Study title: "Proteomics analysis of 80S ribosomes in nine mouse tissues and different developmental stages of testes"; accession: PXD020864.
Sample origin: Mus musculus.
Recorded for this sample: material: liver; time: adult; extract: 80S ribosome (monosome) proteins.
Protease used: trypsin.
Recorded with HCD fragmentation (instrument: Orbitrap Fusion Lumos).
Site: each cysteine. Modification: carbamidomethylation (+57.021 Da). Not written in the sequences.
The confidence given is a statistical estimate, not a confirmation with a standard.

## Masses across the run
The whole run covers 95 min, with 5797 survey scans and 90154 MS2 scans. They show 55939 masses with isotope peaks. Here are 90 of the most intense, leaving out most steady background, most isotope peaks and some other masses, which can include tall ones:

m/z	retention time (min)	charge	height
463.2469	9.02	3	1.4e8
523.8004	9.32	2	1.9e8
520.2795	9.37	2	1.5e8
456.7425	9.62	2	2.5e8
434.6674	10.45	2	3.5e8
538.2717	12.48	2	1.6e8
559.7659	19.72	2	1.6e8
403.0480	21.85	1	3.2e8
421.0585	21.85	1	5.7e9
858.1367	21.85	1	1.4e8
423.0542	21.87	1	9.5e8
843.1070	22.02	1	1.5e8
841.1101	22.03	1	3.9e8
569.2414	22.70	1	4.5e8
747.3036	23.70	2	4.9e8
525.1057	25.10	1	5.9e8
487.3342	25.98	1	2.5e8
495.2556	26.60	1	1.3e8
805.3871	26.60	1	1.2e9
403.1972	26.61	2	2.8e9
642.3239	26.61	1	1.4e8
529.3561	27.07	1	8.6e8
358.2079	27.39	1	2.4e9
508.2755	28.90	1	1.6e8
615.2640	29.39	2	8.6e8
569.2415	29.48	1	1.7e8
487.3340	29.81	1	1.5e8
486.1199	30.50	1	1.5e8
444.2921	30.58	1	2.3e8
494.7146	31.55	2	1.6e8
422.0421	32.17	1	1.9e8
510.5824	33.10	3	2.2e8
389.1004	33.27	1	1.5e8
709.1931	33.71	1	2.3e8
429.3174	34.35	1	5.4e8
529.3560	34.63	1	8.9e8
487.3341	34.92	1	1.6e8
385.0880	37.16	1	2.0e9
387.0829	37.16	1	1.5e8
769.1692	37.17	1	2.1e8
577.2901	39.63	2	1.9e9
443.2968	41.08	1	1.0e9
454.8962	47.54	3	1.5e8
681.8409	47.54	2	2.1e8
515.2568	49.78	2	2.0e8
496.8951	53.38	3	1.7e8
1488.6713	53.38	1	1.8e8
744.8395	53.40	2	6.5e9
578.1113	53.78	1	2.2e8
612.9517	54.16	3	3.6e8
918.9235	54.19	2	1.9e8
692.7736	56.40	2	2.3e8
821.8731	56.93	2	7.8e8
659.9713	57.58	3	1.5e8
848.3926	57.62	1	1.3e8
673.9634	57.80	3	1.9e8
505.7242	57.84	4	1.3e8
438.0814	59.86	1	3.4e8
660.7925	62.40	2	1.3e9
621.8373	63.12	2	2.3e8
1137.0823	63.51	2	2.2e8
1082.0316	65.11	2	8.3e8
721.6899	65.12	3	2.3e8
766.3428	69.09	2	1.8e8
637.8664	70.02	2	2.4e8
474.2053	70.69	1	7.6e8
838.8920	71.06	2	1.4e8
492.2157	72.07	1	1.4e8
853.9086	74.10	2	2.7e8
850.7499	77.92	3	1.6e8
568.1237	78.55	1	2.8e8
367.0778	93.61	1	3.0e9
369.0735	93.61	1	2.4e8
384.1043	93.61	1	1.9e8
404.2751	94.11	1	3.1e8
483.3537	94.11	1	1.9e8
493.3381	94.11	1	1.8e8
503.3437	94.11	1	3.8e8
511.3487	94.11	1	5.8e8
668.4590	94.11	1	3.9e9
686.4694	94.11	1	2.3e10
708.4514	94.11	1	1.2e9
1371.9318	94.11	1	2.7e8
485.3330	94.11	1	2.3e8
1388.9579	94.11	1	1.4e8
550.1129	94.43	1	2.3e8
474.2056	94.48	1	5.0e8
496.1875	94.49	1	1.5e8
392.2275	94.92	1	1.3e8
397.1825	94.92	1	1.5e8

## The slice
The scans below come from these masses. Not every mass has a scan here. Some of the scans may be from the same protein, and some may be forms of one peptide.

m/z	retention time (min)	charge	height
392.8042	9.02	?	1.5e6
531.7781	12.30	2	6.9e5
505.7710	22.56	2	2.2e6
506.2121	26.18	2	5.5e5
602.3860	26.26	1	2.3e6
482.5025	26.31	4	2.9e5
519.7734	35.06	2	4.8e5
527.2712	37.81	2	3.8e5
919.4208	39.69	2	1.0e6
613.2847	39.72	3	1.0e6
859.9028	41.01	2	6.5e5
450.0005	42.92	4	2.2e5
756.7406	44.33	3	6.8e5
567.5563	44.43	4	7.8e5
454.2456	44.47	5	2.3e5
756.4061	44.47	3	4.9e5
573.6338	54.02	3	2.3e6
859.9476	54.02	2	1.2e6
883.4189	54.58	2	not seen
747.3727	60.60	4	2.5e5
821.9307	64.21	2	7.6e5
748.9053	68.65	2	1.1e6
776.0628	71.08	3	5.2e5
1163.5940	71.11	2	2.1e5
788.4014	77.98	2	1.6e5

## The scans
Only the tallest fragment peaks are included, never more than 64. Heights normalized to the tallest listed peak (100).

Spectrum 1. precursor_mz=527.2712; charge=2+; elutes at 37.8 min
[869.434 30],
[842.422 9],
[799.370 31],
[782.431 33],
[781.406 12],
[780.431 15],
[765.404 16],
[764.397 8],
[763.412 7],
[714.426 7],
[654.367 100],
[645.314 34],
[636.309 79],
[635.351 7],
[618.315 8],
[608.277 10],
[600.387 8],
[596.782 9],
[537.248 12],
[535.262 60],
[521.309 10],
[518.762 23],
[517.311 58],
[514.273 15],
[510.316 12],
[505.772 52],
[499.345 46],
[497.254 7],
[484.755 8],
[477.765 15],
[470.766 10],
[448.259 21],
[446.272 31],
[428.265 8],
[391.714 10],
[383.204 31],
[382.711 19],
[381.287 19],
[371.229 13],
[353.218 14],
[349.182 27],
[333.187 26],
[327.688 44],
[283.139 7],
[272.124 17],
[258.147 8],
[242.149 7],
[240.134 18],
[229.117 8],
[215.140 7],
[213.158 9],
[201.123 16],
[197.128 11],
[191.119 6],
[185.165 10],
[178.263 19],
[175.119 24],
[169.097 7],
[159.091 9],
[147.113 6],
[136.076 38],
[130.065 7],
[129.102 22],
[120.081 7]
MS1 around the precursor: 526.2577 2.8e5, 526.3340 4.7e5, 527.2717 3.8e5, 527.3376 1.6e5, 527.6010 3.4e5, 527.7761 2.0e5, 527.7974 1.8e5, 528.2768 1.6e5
Match: [+43.0058]-DIQHAISAR (confidence 80%)
Peak annotations: y1 at 175.119, b2 at 272.124, y6++ at 327.688, y3 at 333.187, y7-H2O++ at 382.711, y7-NH3++ at 383.204, y7++ at 391.714, y4-H2O at 428.265, y4 at 446.272, y8++ at 448.259, y5 at 517.311, precursor-NH3++ at 518.762, b4 at 537.248, b5 at 608.277, y6 at 654.367, y7-NH3 at 765.404, y7 at 782.431

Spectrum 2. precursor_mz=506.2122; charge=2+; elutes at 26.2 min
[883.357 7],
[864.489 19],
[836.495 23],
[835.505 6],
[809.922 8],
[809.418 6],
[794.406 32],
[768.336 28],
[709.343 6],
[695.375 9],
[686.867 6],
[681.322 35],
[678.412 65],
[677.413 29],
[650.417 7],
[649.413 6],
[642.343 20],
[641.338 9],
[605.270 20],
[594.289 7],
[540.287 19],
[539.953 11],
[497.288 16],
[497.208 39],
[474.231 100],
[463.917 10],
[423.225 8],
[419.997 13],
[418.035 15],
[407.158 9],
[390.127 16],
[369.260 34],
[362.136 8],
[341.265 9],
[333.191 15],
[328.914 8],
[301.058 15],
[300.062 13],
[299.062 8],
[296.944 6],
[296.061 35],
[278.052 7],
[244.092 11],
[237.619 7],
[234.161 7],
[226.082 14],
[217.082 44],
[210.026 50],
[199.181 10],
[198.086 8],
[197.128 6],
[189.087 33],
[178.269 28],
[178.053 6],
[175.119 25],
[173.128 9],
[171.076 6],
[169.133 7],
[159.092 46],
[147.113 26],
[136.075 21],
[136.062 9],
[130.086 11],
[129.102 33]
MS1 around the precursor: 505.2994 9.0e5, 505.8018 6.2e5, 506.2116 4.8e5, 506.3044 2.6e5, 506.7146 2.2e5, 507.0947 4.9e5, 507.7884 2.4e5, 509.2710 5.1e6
Match: QDYMPSDR (confidence 99%)
Peak annotations: Imm-Y at 136.075, y1 at 175.119, b2-H2O at 226.082, y4++ at 237.619, b2 at 244.092, b3-NH3 at 390.127, b3 at 407.158, y4 at 474.231, precursor-H2O++ at 497.208, y5 at 605.270, y6 at 768.336, y7 at 883.357
Another precursor seems to contribute: SELSGNFEK [z=2] - y1 at 147.113, b2 at 217.082, y3 at 423.225, y5 at 594.289, y6 at 681.322, y7 at 794.406

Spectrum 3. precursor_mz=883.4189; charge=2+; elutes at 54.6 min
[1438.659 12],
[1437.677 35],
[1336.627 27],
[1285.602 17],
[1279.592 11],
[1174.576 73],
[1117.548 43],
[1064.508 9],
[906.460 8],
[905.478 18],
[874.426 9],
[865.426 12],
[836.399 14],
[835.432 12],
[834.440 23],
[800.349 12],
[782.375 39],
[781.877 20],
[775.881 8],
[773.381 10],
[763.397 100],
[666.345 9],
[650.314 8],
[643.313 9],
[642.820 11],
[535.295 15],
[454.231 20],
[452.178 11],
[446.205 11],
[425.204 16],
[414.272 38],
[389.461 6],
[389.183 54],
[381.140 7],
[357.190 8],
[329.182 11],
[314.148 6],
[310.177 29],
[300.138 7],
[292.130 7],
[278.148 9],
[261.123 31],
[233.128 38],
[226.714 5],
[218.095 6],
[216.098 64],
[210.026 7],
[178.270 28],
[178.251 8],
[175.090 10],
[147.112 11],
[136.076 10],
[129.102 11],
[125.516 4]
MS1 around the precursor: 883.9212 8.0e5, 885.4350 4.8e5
Match: TNITGSQDIWDKMEK (confidence 90%)
Peak annotations: y1-H2O at 129.102, y1 at 147.112, b2 at 216.098, b3 at 329.182, y3-H2O at 389.183, y4 at 535.295, y5 at 650.314, y13++ at 775.881, b8-NH3 at 800.349, y6 at 836.399, precursor-H2O++ at 874.426, y8 at 1064.508, y9-H2O at 1174.576, y10 at 1279.592, y11 at 1336.627, y12 at 1437.677
Another precursor seems to contribute: MAPYQGPDAAPGALDYK [z=2] - b3 at 300.138, y2 at 310.177, y3 at 425.204, y6 at 666.345, y7 at 763.397, y8 at 834.440, y9 at 905.478, y11 at 1117.548

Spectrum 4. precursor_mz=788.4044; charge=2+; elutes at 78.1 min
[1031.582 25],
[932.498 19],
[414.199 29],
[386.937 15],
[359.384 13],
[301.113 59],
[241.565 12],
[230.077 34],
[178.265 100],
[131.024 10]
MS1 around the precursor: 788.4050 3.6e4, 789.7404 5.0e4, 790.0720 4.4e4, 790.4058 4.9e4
Match: [+43.0058]-DAALMVTNDGATILK (confidence 40%)
Peak annotations: b2 at 230.077, b3 at 301.113, b4 at 414.199, y9 at 932.498, y10 at 1031.582

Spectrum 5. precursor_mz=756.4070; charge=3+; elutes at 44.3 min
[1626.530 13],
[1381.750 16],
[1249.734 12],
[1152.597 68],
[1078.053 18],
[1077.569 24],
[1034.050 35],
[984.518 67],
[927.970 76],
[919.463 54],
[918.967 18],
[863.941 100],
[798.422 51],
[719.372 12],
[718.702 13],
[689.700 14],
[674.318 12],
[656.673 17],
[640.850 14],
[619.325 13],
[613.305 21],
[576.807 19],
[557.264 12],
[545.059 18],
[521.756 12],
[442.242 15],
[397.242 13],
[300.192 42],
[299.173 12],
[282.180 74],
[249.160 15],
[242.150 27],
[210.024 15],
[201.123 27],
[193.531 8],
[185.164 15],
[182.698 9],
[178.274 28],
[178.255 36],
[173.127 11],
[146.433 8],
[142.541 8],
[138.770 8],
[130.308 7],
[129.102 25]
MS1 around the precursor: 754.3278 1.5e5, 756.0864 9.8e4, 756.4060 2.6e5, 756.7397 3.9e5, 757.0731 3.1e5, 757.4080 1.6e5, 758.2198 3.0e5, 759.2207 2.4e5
Match: LSVLQMDVTKPEQIKDAHSK (confidence 99%)
Peak annotations: y1-H2O at 129.102, a2 at 173.127, b2 at 201.123, internal LQ at 242.150, b3-H2O at 282.180, b3 at 300.192, y4 at 442.242, y5 at 557.264, y10++ at 576.807, y11++ at 640.850, y18+++ at 689.700, y14++ at 798.422, y15++ at 863.941, y16-H2O++ at 918.967, y16-NH3++ at 919.463, y16++ at 927.970, y17++ at 984.518, y18++ at 1034.050, y19++ at 1077.569, y10 at 1152.597, y12 at 1381.750

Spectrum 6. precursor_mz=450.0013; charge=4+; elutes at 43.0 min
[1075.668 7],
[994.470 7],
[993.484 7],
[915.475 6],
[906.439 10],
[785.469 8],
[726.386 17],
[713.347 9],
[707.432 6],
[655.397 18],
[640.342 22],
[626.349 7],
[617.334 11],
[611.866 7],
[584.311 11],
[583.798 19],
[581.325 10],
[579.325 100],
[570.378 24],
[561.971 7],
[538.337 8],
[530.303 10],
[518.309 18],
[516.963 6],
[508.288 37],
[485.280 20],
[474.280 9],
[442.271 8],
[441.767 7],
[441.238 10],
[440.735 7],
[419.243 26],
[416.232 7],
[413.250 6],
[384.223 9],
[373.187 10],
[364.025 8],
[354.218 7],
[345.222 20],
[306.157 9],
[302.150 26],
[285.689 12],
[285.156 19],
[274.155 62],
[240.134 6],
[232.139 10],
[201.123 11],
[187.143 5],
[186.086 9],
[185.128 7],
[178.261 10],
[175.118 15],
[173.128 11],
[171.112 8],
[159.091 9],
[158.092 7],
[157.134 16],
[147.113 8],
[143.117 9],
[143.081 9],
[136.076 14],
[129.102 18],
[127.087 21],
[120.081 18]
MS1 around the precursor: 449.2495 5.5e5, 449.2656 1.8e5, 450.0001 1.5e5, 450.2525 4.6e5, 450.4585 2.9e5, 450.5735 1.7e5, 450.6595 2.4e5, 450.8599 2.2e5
Match: ICREEVKPPGIVIMR (confidence 99%)
Peak annotations: y1-NH3 at 158.092, y1 at 175.118, y2 at 306.157, y3 at 419.243, y8++ at 441.767, y8++ 13C at 442.271, y4 at 518.309, y14+++ at 561.971, b10++ at 583.798, b11++ at 640.342, y7 at 785.469, b7 at 915.475

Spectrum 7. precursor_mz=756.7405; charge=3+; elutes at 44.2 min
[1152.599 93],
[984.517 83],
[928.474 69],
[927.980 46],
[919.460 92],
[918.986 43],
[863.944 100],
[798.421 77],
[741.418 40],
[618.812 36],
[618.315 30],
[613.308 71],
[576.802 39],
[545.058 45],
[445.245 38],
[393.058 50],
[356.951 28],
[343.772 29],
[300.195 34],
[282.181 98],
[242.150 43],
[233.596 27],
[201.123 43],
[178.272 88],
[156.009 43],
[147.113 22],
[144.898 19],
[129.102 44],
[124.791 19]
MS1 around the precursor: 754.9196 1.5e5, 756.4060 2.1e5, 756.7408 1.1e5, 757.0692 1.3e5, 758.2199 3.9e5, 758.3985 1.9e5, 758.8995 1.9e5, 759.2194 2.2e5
Match: LSVLQMDVTKPEQIKDAHSK isolated at M+1 (confidence 90%)
Peak annotations: y1-H2O at 129.102, y1 at 147.113, b2 at 201.123, internal LQ at 242.150, b3-H2O at 282.181, b3 at 300.195, y10++ at 576.802, y14++ at 798.421, y15++ at 863.944, y16-NH3++ at 919.460, y16++ at 927.980, y16++ 13C at 928.474, y17++ at 984.517, y10 at 1152.599

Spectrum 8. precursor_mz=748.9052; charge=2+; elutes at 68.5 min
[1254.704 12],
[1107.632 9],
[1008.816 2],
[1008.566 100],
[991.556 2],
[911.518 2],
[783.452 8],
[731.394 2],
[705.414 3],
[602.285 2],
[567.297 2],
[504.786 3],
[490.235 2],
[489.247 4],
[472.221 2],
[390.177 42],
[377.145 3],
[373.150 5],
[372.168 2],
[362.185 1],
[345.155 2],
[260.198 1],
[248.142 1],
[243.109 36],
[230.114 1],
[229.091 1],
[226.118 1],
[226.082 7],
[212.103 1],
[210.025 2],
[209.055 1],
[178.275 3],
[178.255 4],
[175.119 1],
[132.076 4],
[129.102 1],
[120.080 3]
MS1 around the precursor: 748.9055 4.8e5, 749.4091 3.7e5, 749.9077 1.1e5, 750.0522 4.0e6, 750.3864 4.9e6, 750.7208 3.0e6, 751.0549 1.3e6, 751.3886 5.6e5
Match: NQFVPGAPLMGPLR (confidence 90%)
Peak annotations: Imm-F at 120.080, y1 at 175.119, b2-NH3 at 226.082, internal PGA at 226.118, b2 at 243.109, a3 at 362.185, b3-H2O at 372.168, b3-NH3 at 373.150, b3 at 390.177, b4-NH3 at 472.221, b4 at 489.247, y10++ at 504.786, internal PGAPLM at 567.297, y7 at 783.452, y9 at 911.518, y10 at 1008.566, y11 at 1107.632, y12 at 1254.704

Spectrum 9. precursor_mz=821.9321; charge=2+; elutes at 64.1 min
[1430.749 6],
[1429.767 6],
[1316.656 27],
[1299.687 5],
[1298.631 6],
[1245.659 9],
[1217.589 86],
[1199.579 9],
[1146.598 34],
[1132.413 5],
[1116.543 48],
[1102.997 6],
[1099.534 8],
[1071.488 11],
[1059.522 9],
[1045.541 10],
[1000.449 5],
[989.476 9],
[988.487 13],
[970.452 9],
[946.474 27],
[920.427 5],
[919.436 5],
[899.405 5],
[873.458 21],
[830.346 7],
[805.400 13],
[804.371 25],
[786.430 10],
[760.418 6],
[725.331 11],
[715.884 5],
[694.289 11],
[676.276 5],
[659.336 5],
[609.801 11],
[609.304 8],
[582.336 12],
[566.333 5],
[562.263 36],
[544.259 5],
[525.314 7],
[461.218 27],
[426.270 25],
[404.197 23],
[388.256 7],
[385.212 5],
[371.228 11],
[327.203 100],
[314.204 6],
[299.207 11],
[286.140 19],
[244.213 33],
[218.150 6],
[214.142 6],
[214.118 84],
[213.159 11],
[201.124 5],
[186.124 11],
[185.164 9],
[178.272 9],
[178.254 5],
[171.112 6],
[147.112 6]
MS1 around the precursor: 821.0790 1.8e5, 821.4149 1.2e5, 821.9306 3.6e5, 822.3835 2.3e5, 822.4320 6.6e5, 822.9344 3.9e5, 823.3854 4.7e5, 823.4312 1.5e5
Match: [+43.0058]-AVLVTGADSGFGHGLAK (confidence 90%)
Peak annotations: y1 at 147.112, internal GL at 171.112, internal VL-CO at 185.164, a2 at 186.124, y2-NH3 at 201.124, internal VL at 213.159, b2 at 214.118, y2 at 218.150, a3 at 299.207, y3-NH3 at 314.204, b3 at 327.203, y4-NH3 at 371.228, y4 at 388.256, b4 at 426.270, y5 at 525.314, b6-H2O at 566.333, y6 at 582.336, y13++ at 609.304, y13++ 13C at 609.801, y8 at 786.430, y9 at 873.458, y10 at 988.487, y11 at 1059.522, y12 at 1116.543, y13-H2O at 1199.579, y13 at 1217.589, y14 at 1316.656

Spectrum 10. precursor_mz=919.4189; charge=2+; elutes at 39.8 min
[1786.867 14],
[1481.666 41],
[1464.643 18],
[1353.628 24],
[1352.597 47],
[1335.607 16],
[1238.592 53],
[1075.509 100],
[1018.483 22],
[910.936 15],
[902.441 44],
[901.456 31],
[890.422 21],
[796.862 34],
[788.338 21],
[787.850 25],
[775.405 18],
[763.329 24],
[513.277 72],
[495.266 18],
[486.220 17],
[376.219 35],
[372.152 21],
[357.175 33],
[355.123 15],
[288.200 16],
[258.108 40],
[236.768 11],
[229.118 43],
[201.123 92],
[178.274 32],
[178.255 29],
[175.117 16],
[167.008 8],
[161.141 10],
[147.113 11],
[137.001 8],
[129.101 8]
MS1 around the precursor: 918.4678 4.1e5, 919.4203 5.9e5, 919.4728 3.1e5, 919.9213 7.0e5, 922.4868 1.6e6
Match: DIQENYGQDYVHTQK (confidence 99%)
Peak annotations: y1-H2O at 129.101, y1 at 147.113, a2 at 201.123, b2 at 229.118, internal QE at 258.108, b3 at 357.175, internal QEN at 372.152, y3 at 376.219, b4 at 486.220, y4-H2O at 495.266, y4 at 513.277, b6 at 763.329, y6 at 775.405, y13-NH3++ at 796.862, y7 at 890.422, y8 at 1018.483, y9 at 1075.509, y10 at 1238.592, y11-NH3 at 1335.607, y11 at 1352.597, y12-NH3 at 1464.643, y12 at 1481.666

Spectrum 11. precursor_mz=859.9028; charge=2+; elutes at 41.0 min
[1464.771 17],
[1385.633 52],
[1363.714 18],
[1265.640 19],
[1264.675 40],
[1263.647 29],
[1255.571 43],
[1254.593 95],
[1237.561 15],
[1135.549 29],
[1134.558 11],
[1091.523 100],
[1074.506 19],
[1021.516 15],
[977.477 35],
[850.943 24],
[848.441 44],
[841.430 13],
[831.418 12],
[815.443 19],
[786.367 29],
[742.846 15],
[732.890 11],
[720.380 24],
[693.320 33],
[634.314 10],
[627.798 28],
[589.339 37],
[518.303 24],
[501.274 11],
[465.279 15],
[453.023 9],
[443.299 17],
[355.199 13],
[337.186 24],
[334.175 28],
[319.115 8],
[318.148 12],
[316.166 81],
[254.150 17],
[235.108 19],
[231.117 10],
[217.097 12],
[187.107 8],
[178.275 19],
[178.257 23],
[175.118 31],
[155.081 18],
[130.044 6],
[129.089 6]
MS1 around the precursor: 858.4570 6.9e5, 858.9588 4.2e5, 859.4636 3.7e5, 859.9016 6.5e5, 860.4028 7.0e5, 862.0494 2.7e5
Match: FSVMYNEQMASQKR (confidence 99%)
Peak annotations: y1 at 175.118, internal SV at 187.107, b2-H2O at 217.097, internal VM at 231.117, b2 at 235.108, b3-H2O at 316.166, internal SVM at 318.148, b3 at 334.175, y4-NH3 at 501.274, y4 at 518.303, y5 at 589.339, y10++ at 627.798, y11++ at 693.320, y6 at 720.380, y12++ at 742.846, y13++ at 786.367, y7-NH3 at 831.418, y7 at 848.441, y8 at 977.477, y9-NH3 at 1074.506, y9 at 1091.523, y10-NH3 at 1237.561, y10 at 1254.593, y11 at 1385.633

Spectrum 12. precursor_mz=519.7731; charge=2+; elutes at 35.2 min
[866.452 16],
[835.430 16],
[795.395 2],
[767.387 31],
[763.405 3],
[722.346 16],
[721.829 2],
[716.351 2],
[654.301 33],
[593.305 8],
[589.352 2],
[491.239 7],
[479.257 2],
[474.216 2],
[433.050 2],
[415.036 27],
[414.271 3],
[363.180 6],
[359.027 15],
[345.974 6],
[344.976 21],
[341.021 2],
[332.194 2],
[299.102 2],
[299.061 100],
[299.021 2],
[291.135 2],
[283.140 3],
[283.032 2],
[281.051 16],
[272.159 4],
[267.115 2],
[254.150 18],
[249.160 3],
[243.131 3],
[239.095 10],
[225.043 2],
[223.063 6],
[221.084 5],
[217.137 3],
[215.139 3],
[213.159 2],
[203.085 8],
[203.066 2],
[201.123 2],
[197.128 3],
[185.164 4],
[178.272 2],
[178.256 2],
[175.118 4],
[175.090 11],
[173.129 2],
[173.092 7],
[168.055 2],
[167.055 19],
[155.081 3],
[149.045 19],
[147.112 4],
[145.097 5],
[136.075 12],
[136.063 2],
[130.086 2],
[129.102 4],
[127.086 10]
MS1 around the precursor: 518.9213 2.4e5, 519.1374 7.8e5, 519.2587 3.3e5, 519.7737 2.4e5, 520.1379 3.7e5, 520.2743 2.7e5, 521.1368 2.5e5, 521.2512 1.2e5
Match: ATVLYQGMR (confidence 99%)
Peak annotations: Imm-Y at 136.075, a2 at 145.097, b2-H2O at 155.081, b2 at 173.092, y1 at 175.118, b3-H2O at 254.150, b3 at 272.159, y3 at 363.180, y4-NH3 at 474.216, y4 at 491.239, y5 at 654.301, y6 at 767.387, y7 at 866.452

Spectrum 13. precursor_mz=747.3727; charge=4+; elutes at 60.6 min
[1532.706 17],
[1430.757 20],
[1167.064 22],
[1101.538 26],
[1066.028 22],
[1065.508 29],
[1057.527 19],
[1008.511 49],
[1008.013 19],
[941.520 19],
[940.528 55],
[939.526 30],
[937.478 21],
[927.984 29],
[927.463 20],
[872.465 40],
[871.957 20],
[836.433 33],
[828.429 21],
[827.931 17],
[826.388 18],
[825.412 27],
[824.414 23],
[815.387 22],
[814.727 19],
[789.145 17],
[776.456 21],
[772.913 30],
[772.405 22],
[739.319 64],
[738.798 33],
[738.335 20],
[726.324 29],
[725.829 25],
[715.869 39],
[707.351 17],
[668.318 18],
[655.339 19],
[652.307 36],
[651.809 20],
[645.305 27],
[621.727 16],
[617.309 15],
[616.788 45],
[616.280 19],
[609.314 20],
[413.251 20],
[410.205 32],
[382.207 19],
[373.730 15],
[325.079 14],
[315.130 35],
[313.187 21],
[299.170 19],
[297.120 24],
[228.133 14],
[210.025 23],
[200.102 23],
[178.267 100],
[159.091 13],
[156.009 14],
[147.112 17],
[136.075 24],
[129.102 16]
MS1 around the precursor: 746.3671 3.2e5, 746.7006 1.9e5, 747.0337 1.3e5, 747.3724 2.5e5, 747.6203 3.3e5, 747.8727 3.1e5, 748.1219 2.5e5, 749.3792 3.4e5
Match: ENALVQMADGSQAQLAMSHLN[+0.9840]GHKLHGK (confidence 80%)
Peak annotations: y1-H2O at 129.102, y1 at 147.112, b3-H2O at 297.120, internal NAL at 299.170, internal AQL at 313.187, b3 at 315.130, b4-H2O at 410.205, b6 at 655.339, y13-NH3++ at 707.351, y13++ at 715.869, y14++ at 772.405, y14++ 13C at 772.913, y7 at 776.456, y15-NH3++ at 827.931, y15-NH3++ 13C at 828.429, y15++ at 836.433, y16++ at 871.957, y16++ 13C at 872.465, y17-NH3++ at 927.463, y19++ at 1008.013

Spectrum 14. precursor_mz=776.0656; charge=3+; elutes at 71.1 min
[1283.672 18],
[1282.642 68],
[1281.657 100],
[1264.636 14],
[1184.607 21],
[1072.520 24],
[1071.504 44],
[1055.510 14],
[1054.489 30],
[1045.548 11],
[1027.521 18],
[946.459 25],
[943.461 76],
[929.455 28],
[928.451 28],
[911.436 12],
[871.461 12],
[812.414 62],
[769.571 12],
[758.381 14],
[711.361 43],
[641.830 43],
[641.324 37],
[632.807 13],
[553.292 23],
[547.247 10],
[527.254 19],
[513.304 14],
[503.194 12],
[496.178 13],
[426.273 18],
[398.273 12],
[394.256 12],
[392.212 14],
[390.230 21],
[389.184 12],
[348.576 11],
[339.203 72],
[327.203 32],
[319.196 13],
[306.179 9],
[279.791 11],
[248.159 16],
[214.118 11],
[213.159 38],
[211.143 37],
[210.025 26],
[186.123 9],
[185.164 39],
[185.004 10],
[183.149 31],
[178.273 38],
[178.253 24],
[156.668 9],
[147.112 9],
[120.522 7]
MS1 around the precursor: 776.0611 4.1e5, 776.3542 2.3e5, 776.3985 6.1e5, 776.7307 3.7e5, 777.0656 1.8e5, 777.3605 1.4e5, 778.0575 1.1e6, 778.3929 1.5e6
Match: LVNVSSMGGTVPLQMTSAYAATK (confidence 99%)
Peak annotations: y1 at 147.112, internal PL-CO at 183.149, a2 at 185.164, internal VN-CO at 186.123, internal PL at 211.143, b2 at 213.159, internal VN at 214.118, y2 at 248.159, y3 at 319.196, b3 at 327.203, internal PLQ at 339.203, y4 at 390.230, a4 at 398.273, b4 at 426.273, b5 at 513.304, y10-H2O++ at 527.254, y5 at 553.292, y12-NH3++ at 632.807, y12++ at 641.324, y12++ 13C at 641.830, y7 at 711.361, y8 at 812.414, b10-H2O at 928.451, b10-NH3 at 929.455, y9 at 943.461, b10 at 946.459, b11-H2O at 1027.521, b11 at 1045.548, y10-NH3 at 1054.489, y10 at 1071.504, y11 at 1184.607, y12-NH3 at 1264.636, y12 at 1281.657

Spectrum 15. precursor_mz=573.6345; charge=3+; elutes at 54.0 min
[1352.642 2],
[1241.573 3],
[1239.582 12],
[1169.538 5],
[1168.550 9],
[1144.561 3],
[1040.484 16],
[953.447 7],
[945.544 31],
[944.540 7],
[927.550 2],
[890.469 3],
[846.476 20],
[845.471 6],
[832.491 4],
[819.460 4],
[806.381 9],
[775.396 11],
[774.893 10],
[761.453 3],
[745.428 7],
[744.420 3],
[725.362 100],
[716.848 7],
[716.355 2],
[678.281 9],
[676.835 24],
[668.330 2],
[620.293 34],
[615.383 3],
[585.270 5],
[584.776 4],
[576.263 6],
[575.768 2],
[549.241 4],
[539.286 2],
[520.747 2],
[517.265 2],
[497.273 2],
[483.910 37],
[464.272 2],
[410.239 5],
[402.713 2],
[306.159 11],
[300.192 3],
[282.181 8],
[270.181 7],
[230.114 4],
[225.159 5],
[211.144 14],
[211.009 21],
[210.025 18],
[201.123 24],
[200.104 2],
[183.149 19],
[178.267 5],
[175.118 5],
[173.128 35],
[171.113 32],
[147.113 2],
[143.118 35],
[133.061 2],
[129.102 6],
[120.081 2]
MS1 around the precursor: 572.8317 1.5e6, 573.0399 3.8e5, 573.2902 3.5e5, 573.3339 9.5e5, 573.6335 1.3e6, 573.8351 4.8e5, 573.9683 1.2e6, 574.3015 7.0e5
Match: GIVPLAQSFKENEMR (confidence 99%)
Peak annotations: Imm-F at 120.081, a2 at 143.118, b2 at 171.113, y1 at 175.118, internal PL-CO at 183.149, internal AQ at 200.104, internal PL at 211.144, b3 at 270.181, internal PLA at 282.181, y2 at 306.159, internal PLAQ at 410.239, y12+++ at 483.910, internal PLAQS at 497.273, y8++ at 520.747, y4 at 549.241, y9-H2O++ at 575.768, y9-NH3++ at 576.263, y9++ at 584.776, y10++ at 620.293, y11-NH3++ at 668.330, y11++ at 676.835, y5 at 678.281, y12-H2O++ at 716.355, y12-NH3++ at 716.848, y12++ at 725.362, y13++ at 774.893, y13++ 13C at 775.396, y6 at 806.381, y7 at 953.447, y8 at 1040.484, y9 at 1168.550, y10 at 1239.582, y11 at 1352.642
Another precursor seems to contribute: TVVTEAGNLLK [z=2] - y1 at 147.113, b2 at 201.123, b3 at 300.192, y6 at 615.383, y7 at 744.420, y8 at 845.471, y9 at 944.540

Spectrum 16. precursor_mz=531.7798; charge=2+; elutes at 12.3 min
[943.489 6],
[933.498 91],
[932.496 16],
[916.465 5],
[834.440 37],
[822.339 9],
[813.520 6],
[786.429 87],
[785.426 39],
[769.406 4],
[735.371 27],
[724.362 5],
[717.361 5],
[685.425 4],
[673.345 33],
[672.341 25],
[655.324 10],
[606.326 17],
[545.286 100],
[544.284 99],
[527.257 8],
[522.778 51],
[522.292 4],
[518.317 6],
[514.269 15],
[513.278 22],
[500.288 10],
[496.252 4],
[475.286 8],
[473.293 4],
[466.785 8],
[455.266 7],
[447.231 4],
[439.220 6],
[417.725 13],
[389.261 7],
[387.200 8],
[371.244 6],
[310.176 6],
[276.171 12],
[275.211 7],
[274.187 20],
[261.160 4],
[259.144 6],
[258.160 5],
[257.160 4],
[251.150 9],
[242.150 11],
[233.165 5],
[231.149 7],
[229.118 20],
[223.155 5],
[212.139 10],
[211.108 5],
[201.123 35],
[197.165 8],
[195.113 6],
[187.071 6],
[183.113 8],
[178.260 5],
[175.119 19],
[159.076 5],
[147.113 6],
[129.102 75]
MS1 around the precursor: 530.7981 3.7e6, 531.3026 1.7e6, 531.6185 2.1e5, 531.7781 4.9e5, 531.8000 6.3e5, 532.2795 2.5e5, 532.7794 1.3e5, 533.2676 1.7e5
Match: EVVEMAEKK (confidence 99%)
Peak annotations: y1-H2O at 129.102, y1 at 147.113, a2 at 201.123, b2-H2O at 211.108, b2 at 229.118, y2 at 275.211, b3-H2O at 310.176, y7++ at 417.725, b4-H2O at 439.220, y4 at 475.286, precursor-H2O++ at 522.778, y5 at 606.326, y6-H2O at 717.361, y6 at 735.371, y7 at 834.440, y8-NH3 at 916.465, y8 at 933.498
Another precursor seems to contribute: KFLQPGSQR [z=2] - y1 at 175.119, b2 at 276.171, y4 at 447.231, y5 at 544.284, y6 at 672.341, y7 at 785.426, y8 at 932.496

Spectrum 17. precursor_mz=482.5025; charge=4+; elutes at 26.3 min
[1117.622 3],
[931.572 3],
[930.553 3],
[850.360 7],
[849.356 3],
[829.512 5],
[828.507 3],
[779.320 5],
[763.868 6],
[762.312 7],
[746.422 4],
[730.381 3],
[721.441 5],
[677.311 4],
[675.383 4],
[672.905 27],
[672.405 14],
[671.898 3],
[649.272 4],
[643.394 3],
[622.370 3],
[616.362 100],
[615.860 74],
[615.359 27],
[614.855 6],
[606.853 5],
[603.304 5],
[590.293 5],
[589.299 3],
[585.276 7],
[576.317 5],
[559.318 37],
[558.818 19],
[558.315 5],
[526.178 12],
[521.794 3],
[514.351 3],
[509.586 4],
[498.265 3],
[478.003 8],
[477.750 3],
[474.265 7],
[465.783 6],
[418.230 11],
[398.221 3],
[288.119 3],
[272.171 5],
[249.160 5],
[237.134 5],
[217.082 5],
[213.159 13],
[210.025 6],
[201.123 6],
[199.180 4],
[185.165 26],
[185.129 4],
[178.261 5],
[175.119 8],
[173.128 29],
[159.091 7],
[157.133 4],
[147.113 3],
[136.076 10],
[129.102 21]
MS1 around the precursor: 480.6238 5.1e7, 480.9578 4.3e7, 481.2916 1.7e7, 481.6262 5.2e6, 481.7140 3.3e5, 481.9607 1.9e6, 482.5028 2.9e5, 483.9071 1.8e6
Match: GTLKPHDYPKWEGGVNK isolated at M+1 (confidence 55%)
Peak annotations: y1-H2O at 129.102, Imm-Y at 136.076, y1 at 147.113, Imm-W at 159.091, b5++ at 249.160, y5 at 474.265, precursor-H2O++++ at 477.750, precursor-NH3++++ at 478.003, y13+++ at 509.586, y10++ at 589.299, y6 at 603.304, b6-H2O at 616.362, y13++ at 763.868

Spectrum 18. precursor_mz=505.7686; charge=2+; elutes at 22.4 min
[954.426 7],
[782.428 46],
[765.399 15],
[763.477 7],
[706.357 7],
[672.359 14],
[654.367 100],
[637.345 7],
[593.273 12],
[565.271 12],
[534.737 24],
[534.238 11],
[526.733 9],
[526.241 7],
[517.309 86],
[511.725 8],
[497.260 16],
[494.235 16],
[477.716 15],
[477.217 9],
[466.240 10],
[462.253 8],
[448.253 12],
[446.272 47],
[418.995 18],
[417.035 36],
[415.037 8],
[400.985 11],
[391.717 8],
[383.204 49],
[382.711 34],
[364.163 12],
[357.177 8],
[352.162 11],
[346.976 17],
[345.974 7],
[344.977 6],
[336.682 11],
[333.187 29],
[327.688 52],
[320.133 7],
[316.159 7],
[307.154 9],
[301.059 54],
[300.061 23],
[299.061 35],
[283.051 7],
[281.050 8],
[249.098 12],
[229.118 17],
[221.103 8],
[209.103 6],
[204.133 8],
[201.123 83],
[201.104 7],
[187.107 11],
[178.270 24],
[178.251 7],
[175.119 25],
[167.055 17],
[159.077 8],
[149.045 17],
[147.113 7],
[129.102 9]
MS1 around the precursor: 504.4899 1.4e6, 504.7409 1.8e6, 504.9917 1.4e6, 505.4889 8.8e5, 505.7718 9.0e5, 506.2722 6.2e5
Match: DIQHAISAR (confidence 90%)
Peak annotations: internal SA at 159.077, y1 at 175.119, a2 at 201.123, internal HA at 209.103, b2 at 229.118, y3-NH3 at 316.159, y6++ at 327.688, y3 at 333.187, b3 at 357.177, y7-H2O++ at 382.711, y7++ at 391.717, y4 at 446.272, a4 at 466.240, b4 at 494.235, precursor-NH3++ at 497.260, y5 at 517.309, b5 at 565.271, y6-NH3 at 637.345, y6 at 654.367, y7 at 782.428

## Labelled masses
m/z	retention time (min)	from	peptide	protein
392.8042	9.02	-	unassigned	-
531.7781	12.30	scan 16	EVVEMAEKK	Phyh
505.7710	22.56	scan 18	DIQHAISAR	Hsd17b2
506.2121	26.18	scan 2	QDYMPSDR	Phyh
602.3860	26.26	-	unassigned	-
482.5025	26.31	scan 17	GTLKPHDYPKWEGGVNK isolated at M+1 (uncertain)	Phyh, if the peptide is right
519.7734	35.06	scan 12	ATVLYQGMR	Apoh
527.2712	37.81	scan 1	[+43.0058]-DIQHAISAR (uncertain)	Hsd17b2, if the peptide is right
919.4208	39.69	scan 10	DIQENYGQDYVHTQK	Hsd17b2
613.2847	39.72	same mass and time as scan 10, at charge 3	DIQENYGQDYVHTQK	Hsd17b2
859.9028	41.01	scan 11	FSVMYNEQMASQKR	Tmt1a
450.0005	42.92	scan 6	ICREEVKPPGIVIMR	Phyh
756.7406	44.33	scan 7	LSVLQMDVTKPEQIKDAHSK isolated at M+1	Hsd17b2
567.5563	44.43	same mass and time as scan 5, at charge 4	LSVLQMDVTKPEQIKDAHSK	Hsd17b2
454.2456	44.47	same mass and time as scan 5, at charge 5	LSVLQMDVTKPEQIKDAHSK	Hsd17b2
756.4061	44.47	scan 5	LSVLQMDVTKPEQIKDAHSK	Hsd17b2
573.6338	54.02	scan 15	GIVPLAQSFKENEMR	Akr1c13
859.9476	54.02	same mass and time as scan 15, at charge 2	GIVPLAQSFKENEMR	Akr1c13
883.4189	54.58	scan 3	TNITGSQDIWDKMEK	Hsd17b2
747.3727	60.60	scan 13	ENALVQMADGSQAQLAMSHLN[+0.9840]GHKLHGK (uncertain)	Ptbp1, if the peptide is right
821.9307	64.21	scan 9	[+43.0058]-AVLVTGADSGFGHGLAK	Hsd17b2
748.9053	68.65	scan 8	NQFVPGAPLMGPLR	Ugt1a6b
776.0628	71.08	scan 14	LVNVSSMGGTVPLQMTSAYAATK	Hsd17b2
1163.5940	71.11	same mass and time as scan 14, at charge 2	LVNVSSMGGTVPLQMTSAYAATK	Hsd17b2
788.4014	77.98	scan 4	[+43.0058]-DAALMVTNDGATILK (only a guess)	Cct2, if the peptide is right

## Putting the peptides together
- Scans 2, 6 and 16: 3 peptides of Phytanoyl-CoA dioxygenase, peroxisomal (Phyh, O35386). These scans cover residues 88-102, 109-116 and 303-311 of its 338 residues. Scan 17 may belong here too.
- Scans 3, 5, 7, 9, 10, 14 and 18: 6 peptides of Estradiol 17-beta-dehydrogenase 2 (Hsd17b2, P51658). These scans cover residues 85-101, 133-152, 215-237, 268-282, 291-305 and 325-333 of its 381 residues. Scan 1 may belong here too.